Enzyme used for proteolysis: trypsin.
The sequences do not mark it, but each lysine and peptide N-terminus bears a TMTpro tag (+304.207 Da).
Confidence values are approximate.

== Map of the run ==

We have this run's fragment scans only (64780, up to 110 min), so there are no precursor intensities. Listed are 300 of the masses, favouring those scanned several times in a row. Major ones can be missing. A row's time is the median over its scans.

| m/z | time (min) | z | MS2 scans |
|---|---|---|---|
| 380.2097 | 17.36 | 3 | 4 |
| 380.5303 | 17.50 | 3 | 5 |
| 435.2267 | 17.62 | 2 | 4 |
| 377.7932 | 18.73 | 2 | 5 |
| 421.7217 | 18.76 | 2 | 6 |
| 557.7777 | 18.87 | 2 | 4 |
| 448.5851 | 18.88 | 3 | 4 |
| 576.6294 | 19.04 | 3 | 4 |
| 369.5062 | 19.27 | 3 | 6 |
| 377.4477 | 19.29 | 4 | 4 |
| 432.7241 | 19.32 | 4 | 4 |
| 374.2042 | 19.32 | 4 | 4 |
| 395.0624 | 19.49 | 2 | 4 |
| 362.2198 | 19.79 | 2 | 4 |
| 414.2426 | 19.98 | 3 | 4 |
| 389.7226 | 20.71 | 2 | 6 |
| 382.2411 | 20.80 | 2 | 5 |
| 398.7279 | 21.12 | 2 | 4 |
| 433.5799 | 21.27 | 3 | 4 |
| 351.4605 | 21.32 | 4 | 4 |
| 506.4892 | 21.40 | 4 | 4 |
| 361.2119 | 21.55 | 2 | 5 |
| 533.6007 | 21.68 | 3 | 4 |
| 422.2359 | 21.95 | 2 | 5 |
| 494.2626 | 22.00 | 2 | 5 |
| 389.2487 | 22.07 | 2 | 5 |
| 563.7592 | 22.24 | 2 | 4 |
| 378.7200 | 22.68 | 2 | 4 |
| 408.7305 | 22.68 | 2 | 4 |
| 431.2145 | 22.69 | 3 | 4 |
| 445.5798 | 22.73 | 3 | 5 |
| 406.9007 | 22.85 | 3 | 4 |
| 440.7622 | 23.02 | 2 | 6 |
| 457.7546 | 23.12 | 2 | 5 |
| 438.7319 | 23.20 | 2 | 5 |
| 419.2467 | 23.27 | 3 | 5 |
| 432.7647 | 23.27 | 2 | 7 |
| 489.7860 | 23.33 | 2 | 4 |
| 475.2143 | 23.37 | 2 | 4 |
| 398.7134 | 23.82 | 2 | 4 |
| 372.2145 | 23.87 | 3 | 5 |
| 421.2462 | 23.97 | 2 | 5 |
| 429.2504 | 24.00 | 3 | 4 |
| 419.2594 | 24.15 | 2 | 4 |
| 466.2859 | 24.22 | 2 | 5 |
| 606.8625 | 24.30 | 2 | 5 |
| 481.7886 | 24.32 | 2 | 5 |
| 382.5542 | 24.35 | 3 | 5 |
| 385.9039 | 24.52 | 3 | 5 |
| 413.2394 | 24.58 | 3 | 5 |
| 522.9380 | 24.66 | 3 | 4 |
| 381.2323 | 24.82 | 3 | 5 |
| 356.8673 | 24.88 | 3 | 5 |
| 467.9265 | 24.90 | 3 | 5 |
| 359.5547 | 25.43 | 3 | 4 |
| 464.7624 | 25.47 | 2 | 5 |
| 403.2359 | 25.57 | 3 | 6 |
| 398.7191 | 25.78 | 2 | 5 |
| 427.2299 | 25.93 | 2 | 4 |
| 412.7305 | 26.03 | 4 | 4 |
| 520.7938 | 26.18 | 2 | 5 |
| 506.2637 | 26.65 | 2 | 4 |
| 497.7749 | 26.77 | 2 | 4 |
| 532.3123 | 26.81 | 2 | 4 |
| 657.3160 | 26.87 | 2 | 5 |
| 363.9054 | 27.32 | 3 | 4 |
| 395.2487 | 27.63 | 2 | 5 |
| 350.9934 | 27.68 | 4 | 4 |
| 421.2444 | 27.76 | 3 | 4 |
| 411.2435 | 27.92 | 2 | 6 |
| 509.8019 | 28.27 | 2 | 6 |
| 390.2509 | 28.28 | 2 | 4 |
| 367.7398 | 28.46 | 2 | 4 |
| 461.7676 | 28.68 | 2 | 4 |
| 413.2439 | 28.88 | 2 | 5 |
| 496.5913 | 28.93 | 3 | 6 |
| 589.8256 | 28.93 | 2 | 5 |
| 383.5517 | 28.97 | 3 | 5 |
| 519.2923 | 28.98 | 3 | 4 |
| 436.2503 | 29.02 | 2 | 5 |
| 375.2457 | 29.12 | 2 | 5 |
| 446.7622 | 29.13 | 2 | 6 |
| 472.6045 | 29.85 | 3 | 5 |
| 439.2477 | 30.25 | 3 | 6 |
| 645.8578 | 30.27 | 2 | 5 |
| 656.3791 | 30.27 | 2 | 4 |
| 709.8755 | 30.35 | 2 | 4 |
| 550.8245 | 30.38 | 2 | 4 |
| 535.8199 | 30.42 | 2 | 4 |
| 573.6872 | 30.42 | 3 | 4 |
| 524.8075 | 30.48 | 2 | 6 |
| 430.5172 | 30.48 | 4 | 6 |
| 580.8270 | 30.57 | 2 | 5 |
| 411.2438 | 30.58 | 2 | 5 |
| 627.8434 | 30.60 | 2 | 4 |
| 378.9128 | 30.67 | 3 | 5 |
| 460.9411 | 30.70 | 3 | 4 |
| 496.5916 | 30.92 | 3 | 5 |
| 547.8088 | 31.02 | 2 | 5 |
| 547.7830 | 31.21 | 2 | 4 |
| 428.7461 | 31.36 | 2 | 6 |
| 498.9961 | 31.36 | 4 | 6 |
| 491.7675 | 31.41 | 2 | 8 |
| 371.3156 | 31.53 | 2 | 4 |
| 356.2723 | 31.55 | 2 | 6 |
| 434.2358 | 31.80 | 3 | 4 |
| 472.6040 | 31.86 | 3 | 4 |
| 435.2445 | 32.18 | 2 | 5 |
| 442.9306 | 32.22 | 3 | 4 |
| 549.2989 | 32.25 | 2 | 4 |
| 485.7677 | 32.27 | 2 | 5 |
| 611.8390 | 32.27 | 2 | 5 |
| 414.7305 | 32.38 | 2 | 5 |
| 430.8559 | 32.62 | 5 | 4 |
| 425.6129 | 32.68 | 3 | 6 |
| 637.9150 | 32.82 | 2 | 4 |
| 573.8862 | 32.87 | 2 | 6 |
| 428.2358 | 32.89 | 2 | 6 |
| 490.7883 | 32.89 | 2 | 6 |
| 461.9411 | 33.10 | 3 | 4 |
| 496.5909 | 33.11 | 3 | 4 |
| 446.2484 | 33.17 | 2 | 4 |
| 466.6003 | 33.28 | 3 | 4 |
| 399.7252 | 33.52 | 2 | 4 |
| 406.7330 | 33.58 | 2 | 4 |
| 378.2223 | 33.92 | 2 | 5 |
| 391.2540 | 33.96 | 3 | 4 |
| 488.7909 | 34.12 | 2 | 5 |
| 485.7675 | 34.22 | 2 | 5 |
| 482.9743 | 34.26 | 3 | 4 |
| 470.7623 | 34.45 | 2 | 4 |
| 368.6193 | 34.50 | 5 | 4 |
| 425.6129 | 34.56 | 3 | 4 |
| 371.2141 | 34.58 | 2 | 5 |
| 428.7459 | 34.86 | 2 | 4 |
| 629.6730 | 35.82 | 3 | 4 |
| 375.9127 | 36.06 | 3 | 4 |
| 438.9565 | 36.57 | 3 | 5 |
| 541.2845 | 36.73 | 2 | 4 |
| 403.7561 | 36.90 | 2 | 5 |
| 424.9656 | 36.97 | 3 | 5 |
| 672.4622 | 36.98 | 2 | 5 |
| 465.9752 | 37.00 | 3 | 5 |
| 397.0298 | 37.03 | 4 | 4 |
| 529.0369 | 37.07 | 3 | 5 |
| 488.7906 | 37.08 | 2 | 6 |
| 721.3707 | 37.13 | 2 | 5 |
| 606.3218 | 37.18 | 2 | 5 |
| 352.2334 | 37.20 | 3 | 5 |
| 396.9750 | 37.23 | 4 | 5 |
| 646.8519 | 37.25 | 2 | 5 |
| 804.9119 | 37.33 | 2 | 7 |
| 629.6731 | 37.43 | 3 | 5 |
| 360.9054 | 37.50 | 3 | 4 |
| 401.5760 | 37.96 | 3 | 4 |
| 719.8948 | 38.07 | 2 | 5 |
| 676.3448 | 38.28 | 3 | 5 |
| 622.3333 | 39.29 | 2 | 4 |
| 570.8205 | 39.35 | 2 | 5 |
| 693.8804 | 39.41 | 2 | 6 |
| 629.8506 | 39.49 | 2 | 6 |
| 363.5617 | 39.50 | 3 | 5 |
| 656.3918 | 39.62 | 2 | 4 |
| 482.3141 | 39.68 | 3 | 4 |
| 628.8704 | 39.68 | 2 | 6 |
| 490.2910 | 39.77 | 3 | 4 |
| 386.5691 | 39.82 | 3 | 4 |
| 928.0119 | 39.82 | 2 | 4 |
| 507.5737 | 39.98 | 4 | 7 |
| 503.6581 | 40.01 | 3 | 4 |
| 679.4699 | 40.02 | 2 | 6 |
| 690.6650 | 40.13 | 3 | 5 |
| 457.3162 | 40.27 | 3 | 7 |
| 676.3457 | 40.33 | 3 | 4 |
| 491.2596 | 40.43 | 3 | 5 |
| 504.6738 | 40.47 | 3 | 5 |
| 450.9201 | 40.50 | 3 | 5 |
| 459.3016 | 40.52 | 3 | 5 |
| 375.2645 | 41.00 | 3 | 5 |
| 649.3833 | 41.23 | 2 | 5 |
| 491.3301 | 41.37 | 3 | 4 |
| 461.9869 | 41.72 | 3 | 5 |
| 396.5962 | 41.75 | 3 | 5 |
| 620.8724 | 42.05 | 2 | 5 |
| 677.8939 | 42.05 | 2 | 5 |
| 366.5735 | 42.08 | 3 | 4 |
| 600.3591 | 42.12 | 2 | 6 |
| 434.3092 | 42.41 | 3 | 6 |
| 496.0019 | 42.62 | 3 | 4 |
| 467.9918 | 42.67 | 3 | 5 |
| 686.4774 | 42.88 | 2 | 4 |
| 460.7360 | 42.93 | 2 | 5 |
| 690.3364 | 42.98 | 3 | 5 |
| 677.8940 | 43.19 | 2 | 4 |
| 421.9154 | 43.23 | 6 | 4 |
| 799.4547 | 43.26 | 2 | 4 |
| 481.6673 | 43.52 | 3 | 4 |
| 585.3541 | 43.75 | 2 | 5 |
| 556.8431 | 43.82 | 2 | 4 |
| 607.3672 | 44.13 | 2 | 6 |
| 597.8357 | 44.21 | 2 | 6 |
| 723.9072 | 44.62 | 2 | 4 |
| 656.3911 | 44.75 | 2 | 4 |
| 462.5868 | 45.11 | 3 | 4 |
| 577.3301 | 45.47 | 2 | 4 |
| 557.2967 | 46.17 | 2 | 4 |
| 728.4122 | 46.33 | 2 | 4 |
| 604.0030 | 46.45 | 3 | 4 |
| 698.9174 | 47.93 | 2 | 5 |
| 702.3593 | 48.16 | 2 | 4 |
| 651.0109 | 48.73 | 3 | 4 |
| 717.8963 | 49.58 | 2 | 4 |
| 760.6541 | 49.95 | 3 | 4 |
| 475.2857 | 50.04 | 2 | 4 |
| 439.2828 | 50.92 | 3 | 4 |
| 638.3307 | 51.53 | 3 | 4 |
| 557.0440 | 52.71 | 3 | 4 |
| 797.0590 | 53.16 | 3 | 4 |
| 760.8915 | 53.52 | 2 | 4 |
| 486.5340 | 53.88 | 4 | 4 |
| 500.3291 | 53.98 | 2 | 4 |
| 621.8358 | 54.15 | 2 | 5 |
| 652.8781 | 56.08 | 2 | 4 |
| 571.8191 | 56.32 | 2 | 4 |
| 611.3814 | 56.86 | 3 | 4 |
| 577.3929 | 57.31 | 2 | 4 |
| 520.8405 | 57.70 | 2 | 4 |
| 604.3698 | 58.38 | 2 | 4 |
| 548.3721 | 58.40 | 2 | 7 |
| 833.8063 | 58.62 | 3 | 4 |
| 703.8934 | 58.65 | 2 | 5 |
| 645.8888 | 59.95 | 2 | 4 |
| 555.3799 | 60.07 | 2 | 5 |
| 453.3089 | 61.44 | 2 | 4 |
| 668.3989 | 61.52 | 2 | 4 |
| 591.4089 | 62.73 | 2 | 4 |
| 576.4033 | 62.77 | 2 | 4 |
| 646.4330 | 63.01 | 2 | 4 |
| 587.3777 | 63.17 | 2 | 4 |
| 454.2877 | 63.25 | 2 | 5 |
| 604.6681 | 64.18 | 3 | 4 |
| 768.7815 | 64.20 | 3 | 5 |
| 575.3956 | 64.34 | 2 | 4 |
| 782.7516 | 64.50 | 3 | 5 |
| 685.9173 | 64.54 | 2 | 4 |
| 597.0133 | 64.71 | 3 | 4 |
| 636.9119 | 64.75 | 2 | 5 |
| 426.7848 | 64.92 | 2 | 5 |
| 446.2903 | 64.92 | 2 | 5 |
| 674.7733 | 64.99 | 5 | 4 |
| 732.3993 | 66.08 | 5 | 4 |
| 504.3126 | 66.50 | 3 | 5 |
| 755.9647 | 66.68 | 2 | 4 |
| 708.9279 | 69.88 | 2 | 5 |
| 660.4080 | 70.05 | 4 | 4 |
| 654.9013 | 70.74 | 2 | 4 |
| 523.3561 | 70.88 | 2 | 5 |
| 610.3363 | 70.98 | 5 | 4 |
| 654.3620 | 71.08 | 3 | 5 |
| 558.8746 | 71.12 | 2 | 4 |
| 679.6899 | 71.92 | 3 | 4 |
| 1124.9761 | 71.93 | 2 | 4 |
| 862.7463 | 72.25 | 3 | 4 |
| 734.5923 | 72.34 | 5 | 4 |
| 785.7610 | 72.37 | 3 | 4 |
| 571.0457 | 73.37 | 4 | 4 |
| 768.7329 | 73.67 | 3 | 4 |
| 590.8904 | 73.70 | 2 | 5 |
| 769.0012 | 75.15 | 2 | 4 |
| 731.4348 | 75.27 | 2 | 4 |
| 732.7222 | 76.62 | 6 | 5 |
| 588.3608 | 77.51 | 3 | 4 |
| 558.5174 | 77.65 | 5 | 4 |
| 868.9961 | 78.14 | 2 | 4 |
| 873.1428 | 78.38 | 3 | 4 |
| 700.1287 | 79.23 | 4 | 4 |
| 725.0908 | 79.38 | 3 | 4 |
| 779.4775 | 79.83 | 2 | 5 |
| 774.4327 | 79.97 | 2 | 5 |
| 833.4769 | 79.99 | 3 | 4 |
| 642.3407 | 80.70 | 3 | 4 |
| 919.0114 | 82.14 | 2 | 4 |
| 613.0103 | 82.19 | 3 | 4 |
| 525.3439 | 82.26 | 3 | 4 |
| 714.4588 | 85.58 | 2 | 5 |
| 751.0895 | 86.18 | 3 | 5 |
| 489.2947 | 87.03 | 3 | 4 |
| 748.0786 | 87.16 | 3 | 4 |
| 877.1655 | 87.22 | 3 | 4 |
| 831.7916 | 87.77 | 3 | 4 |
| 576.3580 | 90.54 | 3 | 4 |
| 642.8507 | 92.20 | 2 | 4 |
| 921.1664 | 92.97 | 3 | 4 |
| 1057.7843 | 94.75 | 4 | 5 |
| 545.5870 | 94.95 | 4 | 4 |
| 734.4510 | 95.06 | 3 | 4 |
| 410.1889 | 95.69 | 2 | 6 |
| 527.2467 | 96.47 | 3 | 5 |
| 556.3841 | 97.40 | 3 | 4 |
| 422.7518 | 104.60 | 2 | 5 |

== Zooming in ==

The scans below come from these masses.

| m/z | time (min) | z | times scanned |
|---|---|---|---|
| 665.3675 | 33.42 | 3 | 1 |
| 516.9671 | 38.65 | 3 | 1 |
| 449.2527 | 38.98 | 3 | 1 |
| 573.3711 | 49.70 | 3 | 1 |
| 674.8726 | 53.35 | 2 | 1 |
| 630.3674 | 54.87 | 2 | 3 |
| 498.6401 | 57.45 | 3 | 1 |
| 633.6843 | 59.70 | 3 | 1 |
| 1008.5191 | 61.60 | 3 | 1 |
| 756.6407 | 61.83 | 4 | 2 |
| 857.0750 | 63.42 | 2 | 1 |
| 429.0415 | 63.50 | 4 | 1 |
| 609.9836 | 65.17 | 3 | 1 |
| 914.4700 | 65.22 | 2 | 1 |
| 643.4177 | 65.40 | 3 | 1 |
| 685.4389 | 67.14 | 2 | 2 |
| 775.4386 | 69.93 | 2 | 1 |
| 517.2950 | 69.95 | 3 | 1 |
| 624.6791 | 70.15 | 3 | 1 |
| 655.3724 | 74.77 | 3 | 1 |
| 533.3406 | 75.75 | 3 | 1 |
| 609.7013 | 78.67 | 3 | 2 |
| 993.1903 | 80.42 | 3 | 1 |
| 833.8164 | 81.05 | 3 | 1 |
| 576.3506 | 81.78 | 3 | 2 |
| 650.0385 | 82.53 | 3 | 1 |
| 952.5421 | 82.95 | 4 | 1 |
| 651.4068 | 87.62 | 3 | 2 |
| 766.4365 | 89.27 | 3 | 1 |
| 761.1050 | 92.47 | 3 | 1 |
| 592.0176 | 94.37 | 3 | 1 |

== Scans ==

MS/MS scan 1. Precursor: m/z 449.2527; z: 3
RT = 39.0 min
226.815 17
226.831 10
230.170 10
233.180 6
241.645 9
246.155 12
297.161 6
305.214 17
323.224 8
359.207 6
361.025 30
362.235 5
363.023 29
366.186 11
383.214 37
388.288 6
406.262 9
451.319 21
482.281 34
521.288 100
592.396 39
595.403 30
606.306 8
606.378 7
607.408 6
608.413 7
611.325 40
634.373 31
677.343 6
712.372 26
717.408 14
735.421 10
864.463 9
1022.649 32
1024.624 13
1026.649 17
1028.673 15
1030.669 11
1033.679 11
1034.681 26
Interpretation: TDLTEVHAR
Certainty: very high
Alternatives: none found
Annotation: y2 at 246.155, y3 at 383.214, y4 at 482.281, y4++ at 241.645, y5 at 611.325, y6 at 712.372, b1 at 406.262, b2 at 521.288, b3 at 634.373, b4 at 735.421, b5 at 864.463, y3-NH3 at 366.186, y5-H2O++ at 297.161, b4-H2O at 717.408, a3 at 606.378, whole tag at 305.214

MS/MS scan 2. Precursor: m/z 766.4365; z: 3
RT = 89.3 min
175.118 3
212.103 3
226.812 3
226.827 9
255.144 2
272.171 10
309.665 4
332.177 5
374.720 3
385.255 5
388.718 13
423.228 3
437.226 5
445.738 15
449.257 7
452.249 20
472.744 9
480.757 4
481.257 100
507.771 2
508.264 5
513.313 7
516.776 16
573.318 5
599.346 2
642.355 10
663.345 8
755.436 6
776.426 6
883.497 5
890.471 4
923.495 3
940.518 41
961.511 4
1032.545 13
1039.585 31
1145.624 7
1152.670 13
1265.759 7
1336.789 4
Interpretation: M(ox)PNLNAALIVGQLEQLPR
Certainty: very high
Alternatives: none found
Annotation: y1 at 175.118, y2 at 272.171, y3 at 385.255, y4 at 513.313, y5 at 642.355, y6 at 755.436, y7 at 883.497, y8 at 940.518, y9 at 1039.585, y10 at 1152.670, y11 at 1265.759, y12 at 1336.789, b1 at 452.249, b3 at 663.345, b4 at 776.426, b5 at 890.471, b6 at 961.511, b7 at 1032.545, b8 at 1145.624, y2-NH3 at 255.144, y8-NH3 at 923.495, b3-CH4SO at 599.346, int. PN at 212.103

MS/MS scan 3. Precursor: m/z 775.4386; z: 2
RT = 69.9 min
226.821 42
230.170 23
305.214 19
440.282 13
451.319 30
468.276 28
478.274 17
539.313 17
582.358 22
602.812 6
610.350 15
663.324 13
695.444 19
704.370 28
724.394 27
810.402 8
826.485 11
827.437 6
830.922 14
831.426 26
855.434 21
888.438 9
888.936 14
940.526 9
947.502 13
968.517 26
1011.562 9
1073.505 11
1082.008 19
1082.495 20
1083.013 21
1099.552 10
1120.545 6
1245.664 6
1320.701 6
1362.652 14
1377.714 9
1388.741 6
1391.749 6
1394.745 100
Interpretation: YAANMLMK
Certainty: very high
Alternatives: none found
Annotation: y1 at 451.319, y2 at 582.358, y3 at 695.444, y4 at 826.485, y5 at 940.526, y6 at 1011.562, b1 at 468.276, b2 at 539.313, b3 at 610.350, b4 at 724.394, b5 at 855.434, b6 at 968.517, b7 at 1099.552, a1 at 440.282, a5 at 827.437, whole tag at 305.214

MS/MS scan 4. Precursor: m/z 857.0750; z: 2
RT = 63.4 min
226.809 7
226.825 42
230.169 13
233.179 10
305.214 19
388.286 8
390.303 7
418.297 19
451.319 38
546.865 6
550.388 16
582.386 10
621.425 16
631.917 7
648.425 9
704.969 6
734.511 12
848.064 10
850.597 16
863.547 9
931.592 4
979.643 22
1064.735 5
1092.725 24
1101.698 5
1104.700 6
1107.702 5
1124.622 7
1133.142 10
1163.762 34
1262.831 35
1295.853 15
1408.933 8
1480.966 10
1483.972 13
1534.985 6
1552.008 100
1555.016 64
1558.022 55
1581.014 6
Interpretation: IKELAVK
Certainty: very high
Alternatives: none found
Annotation: y1 at 451.319, y2 at 550.388, y3 at 621.425, y4 at 734.511, y5 at 863.547, y6 at 1295.853, y6++ at 648.425, b1 at 418.297, b2 at 850.597, b3 at 979.643, b4 at 1092.725, b4++ at 546.865, b5 at 1163.762, b5++ at 582.386, b6 at 1262.831, b6++ at 631.917, a1 at 390.303, a4 at 1064.735, p-H2O++ at 848.064, whole tag at 305.214

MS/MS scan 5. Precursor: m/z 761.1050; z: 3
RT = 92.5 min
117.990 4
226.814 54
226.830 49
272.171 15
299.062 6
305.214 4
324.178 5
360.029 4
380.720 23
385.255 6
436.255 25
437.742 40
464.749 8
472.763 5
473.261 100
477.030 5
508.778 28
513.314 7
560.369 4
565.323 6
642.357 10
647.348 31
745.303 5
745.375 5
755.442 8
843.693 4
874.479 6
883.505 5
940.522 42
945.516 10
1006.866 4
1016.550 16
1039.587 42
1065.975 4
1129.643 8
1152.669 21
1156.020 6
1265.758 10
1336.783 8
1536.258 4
Against scan 2, the neutral mass is about 15.99 Da lighter. Shared peaks include that scan's y5, y6, y7, y8, y9, y10, y11 and y12. Moved by the same mass: that scan's b1 to 436.255, b3 to 647.348, b5 to 874.479, b6 to 945.516, b7 to 1016.550.
Interpretation: MPNLNAALIVGQLEQLPR
Certainty: very high
Alternatives: none found
Annotation: y2 at 272.171, y3 at 385.255, y4 at 513.314, y5 at 642.357, y6 at 755.442, y7 at 883.505, y8 at 940.522, y9 at 1039.587, y10 at 1152.669, y11 at 1265.758, y12 at 1336.783, b1 at 436.255, b3 at 647.348, b5 at 874.479, b6 at 945.516, b7 at 1016.550, b8 at 1129.643, whole tag at 305.214

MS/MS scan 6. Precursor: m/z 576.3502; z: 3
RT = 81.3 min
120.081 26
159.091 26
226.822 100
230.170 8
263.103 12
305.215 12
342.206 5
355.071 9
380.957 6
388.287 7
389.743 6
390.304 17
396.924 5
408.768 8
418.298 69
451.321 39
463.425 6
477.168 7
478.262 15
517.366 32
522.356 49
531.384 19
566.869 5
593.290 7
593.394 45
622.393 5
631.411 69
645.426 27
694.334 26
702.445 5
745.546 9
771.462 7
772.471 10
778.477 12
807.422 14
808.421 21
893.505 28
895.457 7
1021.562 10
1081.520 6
Interpretation: LVNFDQLAAK
Certainty: very high
Alternatives: none found
Annotation: y1 at 451.321, y2 at 522.356, y3 at 593.394, b1 at 418.298, b2 at 517.366, b3 at 631.411, b4 at 778.477, b5 at 893.505, b6 at 1021.562, a1 at 390.304, int. FD at 263.103, immonium F at 120.081, whole tag at 305.215

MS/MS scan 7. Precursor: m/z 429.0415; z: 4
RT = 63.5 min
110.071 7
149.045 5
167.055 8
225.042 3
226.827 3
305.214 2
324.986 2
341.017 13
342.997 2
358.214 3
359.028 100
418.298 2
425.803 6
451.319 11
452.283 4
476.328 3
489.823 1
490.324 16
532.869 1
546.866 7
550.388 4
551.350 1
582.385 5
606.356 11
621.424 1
Same neutral mass as scan 4, at another charge and at about the same time. The peaks in common include scan 4's b1, b4++, b5++, y1, y2 and y3.
Interpretation: IKELAVK
Certainty: very high
Alternatives: none found
Annotation: y1 at 451.319, y2 at 550.388, y3 at 621.424, b1 at 418.298, b2++ at 425.803, b3++ at 490.324, b4++ at 546.866, b5++ at 582.385, whole tag at 305.214

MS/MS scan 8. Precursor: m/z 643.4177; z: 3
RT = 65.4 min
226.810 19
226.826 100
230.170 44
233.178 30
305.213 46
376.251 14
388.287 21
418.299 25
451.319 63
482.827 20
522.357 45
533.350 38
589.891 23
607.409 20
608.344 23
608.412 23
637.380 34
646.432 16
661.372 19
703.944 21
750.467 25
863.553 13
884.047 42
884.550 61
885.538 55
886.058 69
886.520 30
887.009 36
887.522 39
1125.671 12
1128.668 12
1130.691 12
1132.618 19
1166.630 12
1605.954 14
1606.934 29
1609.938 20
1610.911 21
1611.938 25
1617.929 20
Interpretation: LKNTLIDAK
Certainty: very high
Alternatives: none found
Annotation: y1 at 451.319, y2 at 522.357, y3 at 637.380, y4 at 750.467, y5 at 863.553, b1 at 418.299, b3++ at 482.827, b4++ at 533.350, b5++ at 589.891, b6++ at 646.432, b7++ at 703.944, whole tag at 305.213

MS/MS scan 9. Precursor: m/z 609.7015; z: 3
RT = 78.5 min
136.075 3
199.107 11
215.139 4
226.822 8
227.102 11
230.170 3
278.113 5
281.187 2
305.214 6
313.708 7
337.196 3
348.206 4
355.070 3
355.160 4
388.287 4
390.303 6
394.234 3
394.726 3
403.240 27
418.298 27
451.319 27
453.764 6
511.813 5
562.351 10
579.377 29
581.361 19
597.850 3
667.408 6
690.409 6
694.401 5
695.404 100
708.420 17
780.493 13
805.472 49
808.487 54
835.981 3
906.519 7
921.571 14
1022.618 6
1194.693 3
Interpretation: IYNILTPEQK
Certainty: very high
Alternatives: none found
Annotation: y1 at 451.319, y2 at 579.377, y3 at 708.420, y4 at 805.472, y4++ at 403.240, y5 at 906.519, y5++ at 453.764, b1 at 418.298, b2 at 581.361, b3 at 695.404, b4 at 808.487, b5 at 921.571, b6 at 1022.618, y2-NH3 at 562.351, y3-H2O at 690.409, y4-H2O++ at 394.234, y4-NH3++ at 394.726, a1 at 390.303, a3 at 667.408, a4 at 780.493, int. TP at 199.107, int. LT at 215.139, int. PE at 227.102, int. YN at 278.113, int. PEQ at 355.160, immonium Y at 136.075, whole tag at 305.214

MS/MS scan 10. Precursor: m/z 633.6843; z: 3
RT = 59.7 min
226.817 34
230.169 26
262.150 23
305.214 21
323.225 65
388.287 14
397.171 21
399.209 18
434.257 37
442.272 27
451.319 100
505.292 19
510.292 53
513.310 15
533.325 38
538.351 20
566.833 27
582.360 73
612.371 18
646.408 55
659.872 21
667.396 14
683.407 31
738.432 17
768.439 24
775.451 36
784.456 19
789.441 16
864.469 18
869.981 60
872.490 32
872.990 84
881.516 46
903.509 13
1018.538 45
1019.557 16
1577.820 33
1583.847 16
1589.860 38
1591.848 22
Interpretation: EVLEQDPTTMK
Certainty: very high
Alternatives: none found
Annotation: y1 at 451.319, y2 at 582.360, y3 at 683.407, y4 at 784.456, y5 at 881.516, b1 at 434.257, b2 at 533.325, b3 at 646.408, b4 at 775.451, b5 at 903.509, b6 at 1018.538, whole tag at 305.214

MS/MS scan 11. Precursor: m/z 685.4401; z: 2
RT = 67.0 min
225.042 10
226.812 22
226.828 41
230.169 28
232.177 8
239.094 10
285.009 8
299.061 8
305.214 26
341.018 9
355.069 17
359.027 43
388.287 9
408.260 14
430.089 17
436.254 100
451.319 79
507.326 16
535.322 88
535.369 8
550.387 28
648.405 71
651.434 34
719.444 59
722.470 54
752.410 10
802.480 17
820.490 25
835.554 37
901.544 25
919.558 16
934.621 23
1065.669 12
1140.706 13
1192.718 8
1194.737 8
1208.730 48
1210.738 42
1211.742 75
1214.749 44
Interpretation: MVIATVK
Certainty: very high
Alternatives: none found
Annotation: y1 at 451.319, y2 at 550.387, y3 at 651.434, y4 at 722.470, y5 at 835.554, y6 at 934.621, b1 at 436.254, b2 at 535.322, b3 at 648.405, b4 at 719.444, b5 at 820.490, b6 at 919.558, b5-H2O at 802.480, b6-H2O at 901.544, a1 at 408.260, a2 at 507.326, whole tag at 305.214

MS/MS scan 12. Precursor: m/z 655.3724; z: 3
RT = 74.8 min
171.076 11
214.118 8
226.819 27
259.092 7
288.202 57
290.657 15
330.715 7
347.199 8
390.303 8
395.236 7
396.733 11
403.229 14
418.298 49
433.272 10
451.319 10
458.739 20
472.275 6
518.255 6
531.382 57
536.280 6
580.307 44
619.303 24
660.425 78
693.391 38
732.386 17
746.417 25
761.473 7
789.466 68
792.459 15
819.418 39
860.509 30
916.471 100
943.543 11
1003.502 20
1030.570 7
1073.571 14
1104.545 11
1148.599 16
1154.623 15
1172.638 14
Interpretation: AGM(ox)IVVNVNPLYTPR
Certainty: very high
Alternatives: none found
Annotation: y4 at 536.280, y6 at 746.417, y9 at 1073.571, y10 at 1172.638, b2 at 433.272, b3 at 580.307, b4 at 693.391, b5 at 792.459, y10-H2O at 1154.623
Another precursor seems to contribute: IIEEATSPSLTDDLR (3+), giving y2 at 288.202, y3 at 403.229, y4 at 518.255, b2 at 531.382, y5 at 619.303, b3 at 660.425, y6 at 732.386, b4 at 789.466, y7 at 819.418, y8 at 916.471, y9 at 1003.502, y10 at 1104.545

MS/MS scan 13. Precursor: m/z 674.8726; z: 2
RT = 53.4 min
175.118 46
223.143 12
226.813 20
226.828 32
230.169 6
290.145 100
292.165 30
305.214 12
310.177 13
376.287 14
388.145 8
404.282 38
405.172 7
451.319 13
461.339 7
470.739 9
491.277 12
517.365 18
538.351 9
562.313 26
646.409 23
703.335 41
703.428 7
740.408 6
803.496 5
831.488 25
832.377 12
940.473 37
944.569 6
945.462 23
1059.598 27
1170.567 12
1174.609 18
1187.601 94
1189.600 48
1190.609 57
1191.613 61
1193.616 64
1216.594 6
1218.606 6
Interpretation: VLEGQIDDR
Certainty: very high
Alternatives: none found
Annotation: y1 at 175.118, y2 at 290.145, y3 at 405.172, y6 at 703.335, y7 at 832.377, y8 at 945.462, b1 at 404.282, b2 at 517.365, b3 at 646.409, b4 at 703.428, b5 at 831.488, b6 at 944.569, b7 at 1059.598, y3-NH3 at 388.145, a1 at 376.287, a5 at 803.496, whole tag at 305.214

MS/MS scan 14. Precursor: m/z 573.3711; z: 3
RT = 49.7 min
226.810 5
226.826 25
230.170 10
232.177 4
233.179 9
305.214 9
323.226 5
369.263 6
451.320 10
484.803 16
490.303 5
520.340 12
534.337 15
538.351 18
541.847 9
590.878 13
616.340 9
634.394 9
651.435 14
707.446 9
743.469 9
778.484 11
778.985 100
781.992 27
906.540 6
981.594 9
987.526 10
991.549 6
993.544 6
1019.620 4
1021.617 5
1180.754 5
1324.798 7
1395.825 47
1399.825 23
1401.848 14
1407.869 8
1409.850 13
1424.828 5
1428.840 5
Interpretation: KGSSVLSK
Certainty: very high
Alternatives: none found
Annotation: y1 at 451.320, y2 at 538.351, y3 at 651.435, y7 at 981.594, b1++ at 369.263, b4++ at 484.803, b5++ at 534.337, b6 at 1180.754, b6++ at 590.878, b7++ at 634.394, y2-H2O at 520.340, whole tag at 305.214

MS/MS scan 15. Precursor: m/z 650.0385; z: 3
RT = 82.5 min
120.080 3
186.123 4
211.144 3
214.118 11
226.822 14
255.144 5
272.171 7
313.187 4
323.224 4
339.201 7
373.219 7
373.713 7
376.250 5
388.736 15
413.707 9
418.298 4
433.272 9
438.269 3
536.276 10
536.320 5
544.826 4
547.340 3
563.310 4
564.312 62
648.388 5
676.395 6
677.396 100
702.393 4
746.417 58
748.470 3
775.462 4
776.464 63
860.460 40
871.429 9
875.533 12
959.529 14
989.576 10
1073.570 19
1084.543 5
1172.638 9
Compared with scan 12, this peptide measures about 16.00 Da lighter. Shared peaks include scan 12's b2, y6, y9 and y10. Moved by the same mass: scan 12's b3 to 564.312, b4 to 677.396, b5 to 776.464.
Interpretation: AGMIVVNVNPLYTPR
Certainty: very high
Alternatives: none found
Annotation: y2 at 272.171, y3 at 373.219, y6 at 746.417, y6++ at 373.713, y7 at 860.460, y8 at 959.529, y9 at 1073.570, y10 at 1172.638, b1 at 376.250, b2 at 433.272, b3 at 564.312, b4 at 677.396, b5 at 776.464, b6 at 875.533, b7 at 989.576, y2-NH3 at 255.144, a3 at 536.320, a5 at 748.470, int. VN-CO at 186.123, int. PL at 211.144, int. VN at 214.118, int. VVN at 313.187

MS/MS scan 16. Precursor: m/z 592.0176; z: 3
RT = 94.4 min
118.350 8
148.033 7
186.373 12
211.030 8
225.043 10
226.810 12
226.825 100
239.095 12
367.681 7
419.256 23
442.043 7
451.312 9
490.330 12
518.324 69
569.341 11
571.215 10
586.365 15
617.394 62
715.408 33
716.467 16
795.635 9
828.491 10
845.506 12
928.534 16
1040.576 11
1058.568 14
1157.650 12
Interpretation: NVVVETLEQLGIR
Certainty: very high
Alternatives: none found
Annotation: y5 at 586.365, y6 at 715.408, y7 at 828.491, y10 at 1157.650, b1 at 419.256, b2 at 518.324, b3 at 617.394, b4 at 716.467, b5 at 845.506, y5-NH3 at 569.341, y9-H2O at 1040.576, b6-H2O at 928.534, a2 at 490.330

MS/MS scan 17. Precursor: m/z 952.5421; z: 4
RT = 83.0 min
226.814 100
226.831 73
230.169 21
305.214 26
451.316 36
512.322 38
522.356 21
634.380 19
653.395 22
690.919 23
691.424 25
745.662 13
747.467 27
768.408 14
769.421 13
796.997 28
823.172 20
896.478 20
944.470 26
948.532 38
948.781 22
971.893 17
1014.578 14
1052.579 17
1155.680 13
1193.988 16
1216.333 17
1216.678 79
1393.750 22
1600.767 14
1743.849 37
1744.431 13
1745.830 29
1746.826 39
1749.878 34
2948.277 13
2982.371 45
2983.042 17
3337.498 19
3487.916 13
Interpretation: QTGKPFLLVINKVDSDQDQDMAK
Certainty: high
Alternatives: none found
Annotation: y1 at 451.316, y2 at 522.356, y3 at 653.395, y4 at 768.408, y5 at 896.478, b4++ at 512.322, b6++ at 634.380, b7++ at 690.919, b8++ at 747.467, b9++ at 796.997, whole tag at 305.214, b7++ isotope at 691.424

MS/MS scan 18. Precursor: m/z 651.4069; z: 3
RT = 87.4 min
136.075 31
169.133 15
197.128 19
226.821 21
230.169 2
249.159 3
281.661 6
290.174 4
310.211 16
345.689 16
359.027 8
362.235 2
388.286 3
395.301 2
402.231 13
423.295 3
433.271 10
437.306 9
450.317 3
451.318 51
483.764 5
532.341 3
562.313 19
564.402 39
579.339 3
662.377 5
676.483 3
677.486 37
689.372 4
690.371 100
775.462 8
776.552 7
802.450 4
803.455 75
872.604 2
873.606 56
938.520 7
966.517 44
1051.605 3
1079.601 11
Interpretation: GAEQIYIPVLIK
Certainty: very high
Alternatives: none found
Annotation: y1 at 451.318, y2 at 564.402, y3 at 677.486, y4 at 776.552, y5 at 873.606, y5++ at 437.306, b1 at 362.235, b2 at 433.271, b3 at 562.313, b4 at 690.371, b5 at 803.455, b6 at 966.517, b7 at 1079.601, a4 at 662.377, a5 at 775.462, a6 at 938.520, a7 at 1051.605, int. PV-CO at 169.133, int. PV at 197.128, int. IPV at 310.211, int. IPVL at 423.295, immonium Y at 136.075

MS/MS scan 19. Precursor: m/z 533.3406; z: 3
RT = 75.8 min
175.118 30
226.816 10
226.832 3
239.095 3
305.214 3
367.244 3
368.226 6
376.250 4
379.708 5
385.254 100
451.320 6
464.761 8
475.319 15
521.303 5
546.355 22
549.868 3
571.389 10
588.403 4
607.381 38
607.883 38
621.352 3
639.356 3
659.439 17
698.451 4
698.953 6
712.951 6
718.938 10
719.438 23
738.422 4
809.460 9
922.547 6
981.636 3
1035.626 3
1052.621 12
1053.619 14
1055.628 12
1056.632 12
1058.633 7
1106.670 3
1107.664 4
Interpretation: AVALLAVRDPLR
Certainty: very high
Alternatives: none found
Annotation: y1 at 175.118, y3 at 385.254, b1 at 376.250, b2 at 475.319, b3 at 546.355, b4 at 659.439, b8++ at 549.868, b9++ at 607.381, y3-H2O at 367.244, y3-NH3 at 368.226, y5-NH3 at 639.356, y6-NH3 at 738.422, y7-NH3 at 809.460, y8-NH3 at 922.547, y9-NH3 at 1035.626, y10-NH3 at 1106.670, whole tag at 305.214, b9++ isotope at 607.883

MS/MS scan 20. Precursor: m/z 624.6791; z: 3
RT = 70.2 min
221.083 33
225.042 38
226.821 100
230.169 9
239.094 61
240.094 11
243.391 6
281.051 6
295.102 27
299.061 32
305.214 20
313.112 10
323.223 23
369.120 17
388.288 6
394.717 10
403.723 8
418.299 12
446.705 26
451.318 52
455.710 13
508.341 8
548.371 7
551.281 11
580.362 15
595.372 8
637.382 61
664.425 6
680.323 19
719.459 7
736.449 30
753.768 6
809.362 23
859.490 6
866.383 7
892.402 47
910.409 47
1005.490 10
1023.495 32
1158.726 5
Interpretation: MDEETLIVGQ(deam)K
Certainty: very high
Alternatives: none found
Annotation: y1 at 451.318, y2 at 580.362, y3 at 637.382, y4 at 736.449, b2 at 551.281, b3 at 680.323, b4 at 809.362, b5 at 910.409, b6 at 1023.495, b5-H2O at 892.402, b6-H2O at 1005.490, whole tag at 305.214

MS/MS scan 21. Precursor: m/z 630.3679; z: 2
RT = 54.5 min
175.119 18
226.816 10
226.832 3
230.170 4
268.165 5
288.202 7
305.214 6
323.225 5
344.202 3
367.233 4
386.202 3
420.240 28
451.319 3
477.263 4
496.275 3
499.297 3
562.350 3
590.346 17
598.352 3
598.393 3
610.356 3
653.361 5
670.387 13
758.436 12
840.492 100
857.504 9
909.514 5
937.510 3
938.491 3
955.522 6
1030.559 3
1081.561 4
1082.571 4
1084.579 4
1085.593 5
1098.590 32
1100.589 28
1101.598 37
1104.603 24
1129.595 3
Interpretation: DGIPAVVER
Certainty: very high
Alternatives: none found
Annotation: y1 at 175.119, y6 at 670.387, y8 at 840.492, b1 at 420.240, b2 at 477.263, b3 at 590.346, b5 at 758.436, b6 at 857.504, y3-NH3 at 386.202, y6-NH3 at 653.361, a3 at 562.350, int. GIP at 268.165, int. PAVV at 367.233, int. PAVVE at 496.275, whole tag at 305.214

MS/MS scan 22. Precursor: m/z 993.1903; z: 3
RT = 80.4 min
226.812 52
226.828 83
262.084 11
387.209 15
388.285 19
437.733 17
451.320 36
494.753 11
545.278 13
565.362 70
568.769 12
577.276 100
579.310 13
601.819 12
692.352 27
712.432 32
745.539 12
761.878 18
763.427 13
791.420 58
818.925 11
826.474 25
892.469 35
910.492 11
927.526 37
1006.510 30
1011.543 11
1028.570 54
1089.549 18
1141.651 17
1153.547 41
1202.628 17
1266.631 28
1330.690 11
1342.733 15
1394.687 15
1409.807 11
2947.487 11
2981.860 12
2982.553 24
Interpretation: NEGSVTNM(ox)IQQLNSLTTNFNK
Certainty: very high
Alternatives: none found
Annotation: y1 at 451.320, y2 at 565.362, y3 at 712.432, y4 at 826.474, y5 at 927.526, y6 at 1028.570, y7 at 1141.651, y9 at 1342.733, b4 at 692.352, b5 at 791.420, b6 at 892.469, b7 at 1006.510, b8 at 1153.547, b9 at 1266.631, b10 at 1394.687, y5-NH3 at 910.492, y6-NH3 at 1011.543, b8-CH4SO at 1089.549, b9-CH4SO at 1202.628, b10-CH4SO at 1330.690, a5 at 763.427, int. NM(ox) at 262.084

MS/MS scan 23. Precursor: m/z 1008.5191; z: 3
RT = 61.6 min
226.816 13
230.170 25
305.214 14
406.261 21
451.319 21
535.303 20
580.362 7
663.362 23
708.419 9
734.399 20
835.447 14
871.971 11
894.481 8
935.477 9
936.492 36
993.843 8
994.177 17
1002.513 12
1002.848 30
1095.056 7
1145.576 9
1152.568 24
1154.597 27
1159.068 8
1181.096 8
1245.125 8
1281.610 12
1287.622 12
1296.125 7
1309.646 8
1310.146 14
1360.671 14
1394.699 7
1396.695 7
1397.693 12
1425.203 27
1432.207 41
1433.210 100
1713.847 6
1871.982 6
Interpretation: TEQATTTDELAFTRPYGEQEK
Certainty: very high
Alternatives: none found
Annotation: y1 at 451.319, y2 at 580.362, y3 at 708.419, y5 at 894.481, y7 at 1154.597, y12++ at 871.971, y13 at 1871.982, y16++ at 1095.056, y17++ at 1145.576, y18++ at 1181.096, y19++ at 1245.125, y20++ at 1309.646, b1 at 406.261, b2 at 535.303, b3 at 663.362, b4 at 734.399, b5 at 835.447, b6 at 936.492, b8 at 1152.568, b9 at 1281.610, b10 at 1394.699, b13 at 1713.847, b14++ at 935.477, p-H2O+++ at 1002.513, p-NH3+++ at 1002.848, whole tag at 305.214, y20++ isotope at 1310.146

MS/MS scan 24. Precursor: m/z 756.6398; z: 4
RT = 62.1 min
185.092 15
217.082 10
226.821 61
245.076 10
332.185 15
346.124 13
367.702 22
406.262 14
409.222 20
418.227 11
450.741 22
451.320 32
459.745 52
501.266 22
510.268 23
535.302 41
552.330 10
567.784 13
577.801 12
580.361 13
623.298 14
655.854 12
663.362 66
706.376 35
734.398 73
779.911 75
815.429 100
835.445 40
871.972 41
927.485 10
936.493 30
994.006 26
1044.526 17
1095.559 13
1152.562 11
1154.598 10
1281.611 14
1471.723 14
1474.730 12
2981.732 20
The same neutral mass as scan 23, at another charge and at about the same time. The peaks in common include that scan's b5, b6, b8, b9, y1, y2, y7 and y12++.
Interpretation: TEQATTTDELAFTRPYGEQEK
Certainty: very high
Alternatives: none found
Annotation: y1 at 451.320, y2 at 580.361, y7 at 1154.598, y7++ at 577.801, y8++ at 655.854, y9++ at 706.376, y10++ at 779.911, y11++ at 815.429, y12++ at 871.972, y14++ at 994.006, y15++ at 1044.526, b1 at 406.262, b2 at 535.302, b3 at 663.362, b4 at 734.398, b5 at 835.445, b6 at 936.493, b8 at 1152.562, b9 at 1281.611, y13-H2O++ at 927.485, int. TD at 217.082, int. DE at 245.076, int. TDE at 346.124

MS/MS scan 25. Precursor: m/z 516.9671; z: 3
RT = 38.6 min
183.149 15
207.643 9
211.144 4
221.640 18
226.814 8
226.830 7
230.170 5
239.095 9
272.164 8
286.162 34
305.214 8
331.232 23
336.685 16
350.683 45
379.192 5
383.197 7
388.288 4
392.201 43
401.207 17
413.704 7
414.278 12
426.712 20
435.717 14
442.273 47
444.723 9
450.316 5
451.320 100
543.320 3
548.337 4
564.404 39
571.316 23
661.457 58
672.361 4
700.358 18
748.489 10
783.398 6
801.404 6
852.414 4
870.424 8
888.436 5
Interpretation: HEETSPIK
Certainty: very high
Alternatives: none found
Annotation: y1 at 451.320, y2 at 564.404, y3 at 661.457, y3++ at 331.232, y4 at 748.489, b1 at 442.273, b1++ at 221.640, b2 at 571.316, b2++ at 286.162, b3 at 700.358, b3++ at 350.683, b4 at 801.404, b4++ at 401.207, b5 at 888.436, b5++ at 444.723, b4-H2O at 783.398, b4-H2O++ at 392.201, b5-H2O at 870.424, b5-H2O++ at 435.717, a1 at 414.278, a2 at 543.320, a3 at 672.361, int. PI-CO at 183.149, int. PI at 211.144, whole tag at 305.214

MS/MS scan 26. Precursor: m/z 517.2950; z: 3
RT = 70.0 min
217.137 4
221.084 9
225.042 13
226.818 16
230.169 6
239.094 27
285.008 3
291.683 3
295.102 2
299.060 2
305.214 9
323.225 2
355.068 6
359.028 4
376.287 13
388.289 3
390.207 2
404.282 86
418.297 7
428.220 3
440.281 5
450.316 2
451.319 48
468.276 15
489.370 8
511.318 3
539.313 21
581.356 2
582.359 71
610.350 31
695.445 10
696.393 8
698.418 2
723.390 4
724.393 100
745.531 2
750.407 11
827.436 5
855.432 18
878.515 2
The same neutral mass as scan 3, in a different charge state and at about the same time. The peaks in common include scan 3's b1, b2, b3, b4, b5, y1, y2 and y3.
Interpretation: YAANMLMK
Certainty: very high
Alternatives: none found
Annotation: y1 at 451.319, y2 at 582.359, y2++ at 291.683, y3 at 695.445, b1 at 468.276, b2 at 539.313, b3 at 610.350, b4 at 724.393, b5 at 855.432, a1 at 440.281, a2 at 511.318, a5 at 827.436, whole tag at 305.214

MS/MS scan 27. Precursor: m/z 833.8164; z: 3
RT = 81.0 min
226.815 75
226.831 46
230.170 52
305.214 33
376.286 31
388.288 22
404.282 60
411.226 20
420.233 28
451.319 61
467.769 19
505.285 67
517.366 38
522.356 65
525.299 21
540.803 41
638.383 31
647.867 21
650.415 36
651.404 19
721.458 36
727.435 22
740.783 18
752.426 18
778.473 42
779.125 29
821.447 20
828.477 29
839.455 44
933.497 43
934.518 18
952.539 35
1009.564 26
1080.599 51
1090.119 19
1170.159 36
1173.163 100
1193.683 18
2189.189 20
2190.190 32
Interpretation: VIFNKENIGKYDF
Certainty: high
Alternatives: none found
Annotation: y5 at 933.497, b1 at 404.282, b2 at 517.366, b4 at 778.473, b7++ at 727.435, a1 at 376.286, whole tag at 305.214
Another precursor seems to contribute: GYINSLGALTGGQALQQAK (3+), giving y1 at 451.319, y2 at 522.356, b2 at 525.299, b3 at 638.383, y3 at 650.415, b4 at 752.426, b5 at 839.455, b6 at 952.539, b7 at 1009.564, b8 at 1080.599, b9 at 1193.683

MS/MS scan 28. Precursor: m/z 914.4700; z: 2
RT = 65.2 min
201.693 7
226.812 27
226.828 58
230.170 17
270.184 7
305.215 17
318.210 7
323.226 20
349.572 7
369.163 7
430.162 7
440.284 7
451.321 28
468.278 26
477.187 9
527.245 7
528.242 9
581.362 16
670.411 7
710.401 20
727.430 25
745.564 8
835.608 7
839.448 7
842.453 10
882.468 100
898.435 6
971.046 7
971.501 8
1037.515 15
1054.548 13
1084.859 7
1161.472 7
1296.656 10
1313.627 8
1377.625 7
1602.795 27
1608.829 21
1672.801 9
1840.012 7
Interpretation: YLEM(ox)EDFEK
Certainty: very high
Alternatives: none found
Annotation: y1 at 451.321, y3 at 727.430, y4 at 842.453, y5 at 971.501, b1 at 468.278, b2 at 581.362, b3 at 710.401, b8 at 1377.625, b6-CH4SO at 1037.515, b8-CH4SO at 1313.627, a1 at 440.284, p-CH4SO++ at 882.468, whole tag at 305.215

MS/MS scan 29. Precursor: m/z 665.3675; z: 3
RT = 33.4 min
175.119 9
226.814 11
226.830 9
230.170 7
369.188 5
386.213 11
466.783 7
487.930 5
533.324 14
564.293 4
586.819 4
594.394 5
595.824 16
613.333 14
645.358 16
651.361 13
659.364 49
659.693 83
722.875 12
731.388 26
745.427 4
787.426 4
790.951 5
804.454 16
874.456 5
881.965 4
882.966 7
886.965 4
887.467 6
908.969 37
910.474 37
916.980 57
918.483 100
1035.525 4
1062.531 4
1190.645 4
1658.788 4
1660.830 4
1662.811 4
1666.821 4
Interpretation: IDRDEENKPNR
Certainty: very high
Alternatives: none found
Annotation: y1 at 175.119, y3 at 386.213, y5++ at 466.783, y7 at 1190.645, y7++ at 595.824, y9++ at 731.388, y9+++ at 487.930, b2 at 533.324, b4 at 804.454, b6 at 1062.531, y3-NH3 at 369.188, y7-H2O++ at 586.819, y9-NH3++ at 722.875, b4-NH3 at 787.426, p-H2O+++ at 659.364, p-NH3+++ at 659.693

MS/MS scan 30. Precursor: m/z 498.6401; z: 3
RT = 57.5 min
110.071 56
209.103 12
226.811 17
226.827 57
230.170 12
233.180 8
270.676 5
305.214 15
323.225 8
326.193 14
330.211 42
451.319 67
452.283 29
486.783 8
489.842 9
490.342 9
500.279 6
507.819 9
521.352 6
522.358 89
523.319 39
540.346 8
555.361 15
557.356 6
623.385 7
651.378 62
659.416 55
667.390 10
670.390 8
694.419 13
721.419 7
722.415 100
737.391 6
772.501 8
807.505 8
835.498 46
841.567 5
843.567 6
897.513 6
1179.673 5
Interpretation: FAQAIHAK
Certainty: very high
Alternatives: none found
Annotation: y1 at 451.319, y2 at 522.358, y3 at 659.416, y3++ at 330.211, y4 at 772.501, b1 at 452.283, b2 at 523.319, b3 at 651.378, b4 at 722.415, b5 at 835.498, b6++ at 486.783, a3 at 623.385, a4 at 694.419, a5 at 807.505, int. HA at 209.103, immonium H at 110.071, whole tag at 305.214

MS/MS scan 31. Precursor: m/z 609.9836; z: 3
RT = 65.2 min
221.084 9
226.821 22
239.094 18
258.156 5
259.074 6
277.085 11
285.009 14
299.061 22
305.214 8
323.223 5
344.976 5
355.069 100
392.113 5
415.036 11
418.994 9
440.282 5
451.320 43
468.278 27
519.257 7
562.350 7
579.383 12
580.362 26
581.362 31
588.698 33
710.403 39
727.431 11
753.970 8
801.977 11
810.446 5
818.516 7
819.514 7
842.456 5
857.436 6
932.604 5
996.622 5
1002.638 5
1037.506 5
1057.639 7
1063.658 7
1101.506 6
Same neutral mass as scan 28, at another charge and at about the same time. Recurring here: scan 28's b1, b2, b3, y1, y3 and y4.
Interpretation: YLEM(ox)EDFEK
Certainty: very high
Alternatives: none found
Annotation: y1 at 451.320, y2 at 580.362, y3 at 727.431, y4 at 842.456, b1 at 468.278, b2 at 581.362, b3 at 710.403, b4 at 857.436, b6 at 1101.506, y2-H2O at 562.350, b6-CH4SO at 1037.506, a1 at 440.282, int. M(ox)ED at 392.113, whole tag at 305.214

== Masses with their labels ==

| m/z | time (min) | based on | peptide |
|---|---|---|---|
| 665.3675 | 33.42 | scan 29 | IDRDEENKPNR |
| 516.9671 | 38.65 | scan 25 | HEETSPIK |
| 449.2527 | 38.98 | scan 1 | TDLTEVHAR |
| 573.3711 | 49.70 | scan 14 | KGSSVLSK |
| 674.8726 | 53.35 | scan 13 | VLEGQIDDR |
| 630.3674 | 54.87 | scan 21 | DGIPAVVER |
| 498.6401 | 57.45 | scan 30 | FAQAIHAK |
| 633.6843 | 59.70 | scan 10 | EVLEQDPTTMK |
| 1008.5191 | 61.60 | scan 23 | TEQATTTDELAFTRPYGEQEK |
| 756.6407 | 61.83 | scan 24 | TEQATTTDELAFTRPYGEQEK |
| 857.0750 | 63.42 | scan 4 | IKELAVK |
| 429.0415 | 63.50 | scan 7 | IKELAVK |
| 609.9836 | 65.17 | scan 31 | YLEM(ox)EDFEK |
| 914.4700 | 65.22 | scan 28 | YLEM(ox)EDFEK |
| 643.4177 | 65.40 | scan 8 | LKNTLIDAK |
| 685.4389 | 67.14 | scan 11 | MVIATVK |
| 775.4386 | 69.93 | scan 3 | YAANMLMK |
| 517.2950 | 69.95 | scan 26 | YAANMLMK |
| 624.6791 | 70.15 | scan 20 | MDEETLIVGQ(deam)K |
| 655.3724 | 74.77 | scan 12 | AGM(ox)IVVNVNPLYTPR |
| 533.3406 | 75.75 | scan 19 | AVALLAVRDPLR |
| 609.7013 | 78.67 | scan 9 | IYNILTPEQK |
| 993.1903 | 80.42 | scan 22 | NEGSVTNM(ox)IQQLNSLTTNFNK |
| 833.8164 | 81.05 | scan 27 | VIFNKENIGKYDF |
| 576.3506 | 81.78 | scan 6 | LVNFDQLAAK |
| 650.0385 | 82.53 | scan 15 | AGMIVVNVNPLYTPR |
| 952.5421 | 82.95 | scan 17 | QTGKPFLLVINKVDSDQDQDMAK |
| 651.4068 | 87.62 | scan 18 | GAEQIYIPVLIK |
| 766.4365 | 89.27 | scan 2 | M(ox)PNLNAALIVGQLEQLPR |
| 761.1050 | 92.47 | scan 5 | MPNLNAALIVGQLEQLPR |
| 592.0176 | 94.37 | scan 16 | NVVVETLEQLGIR |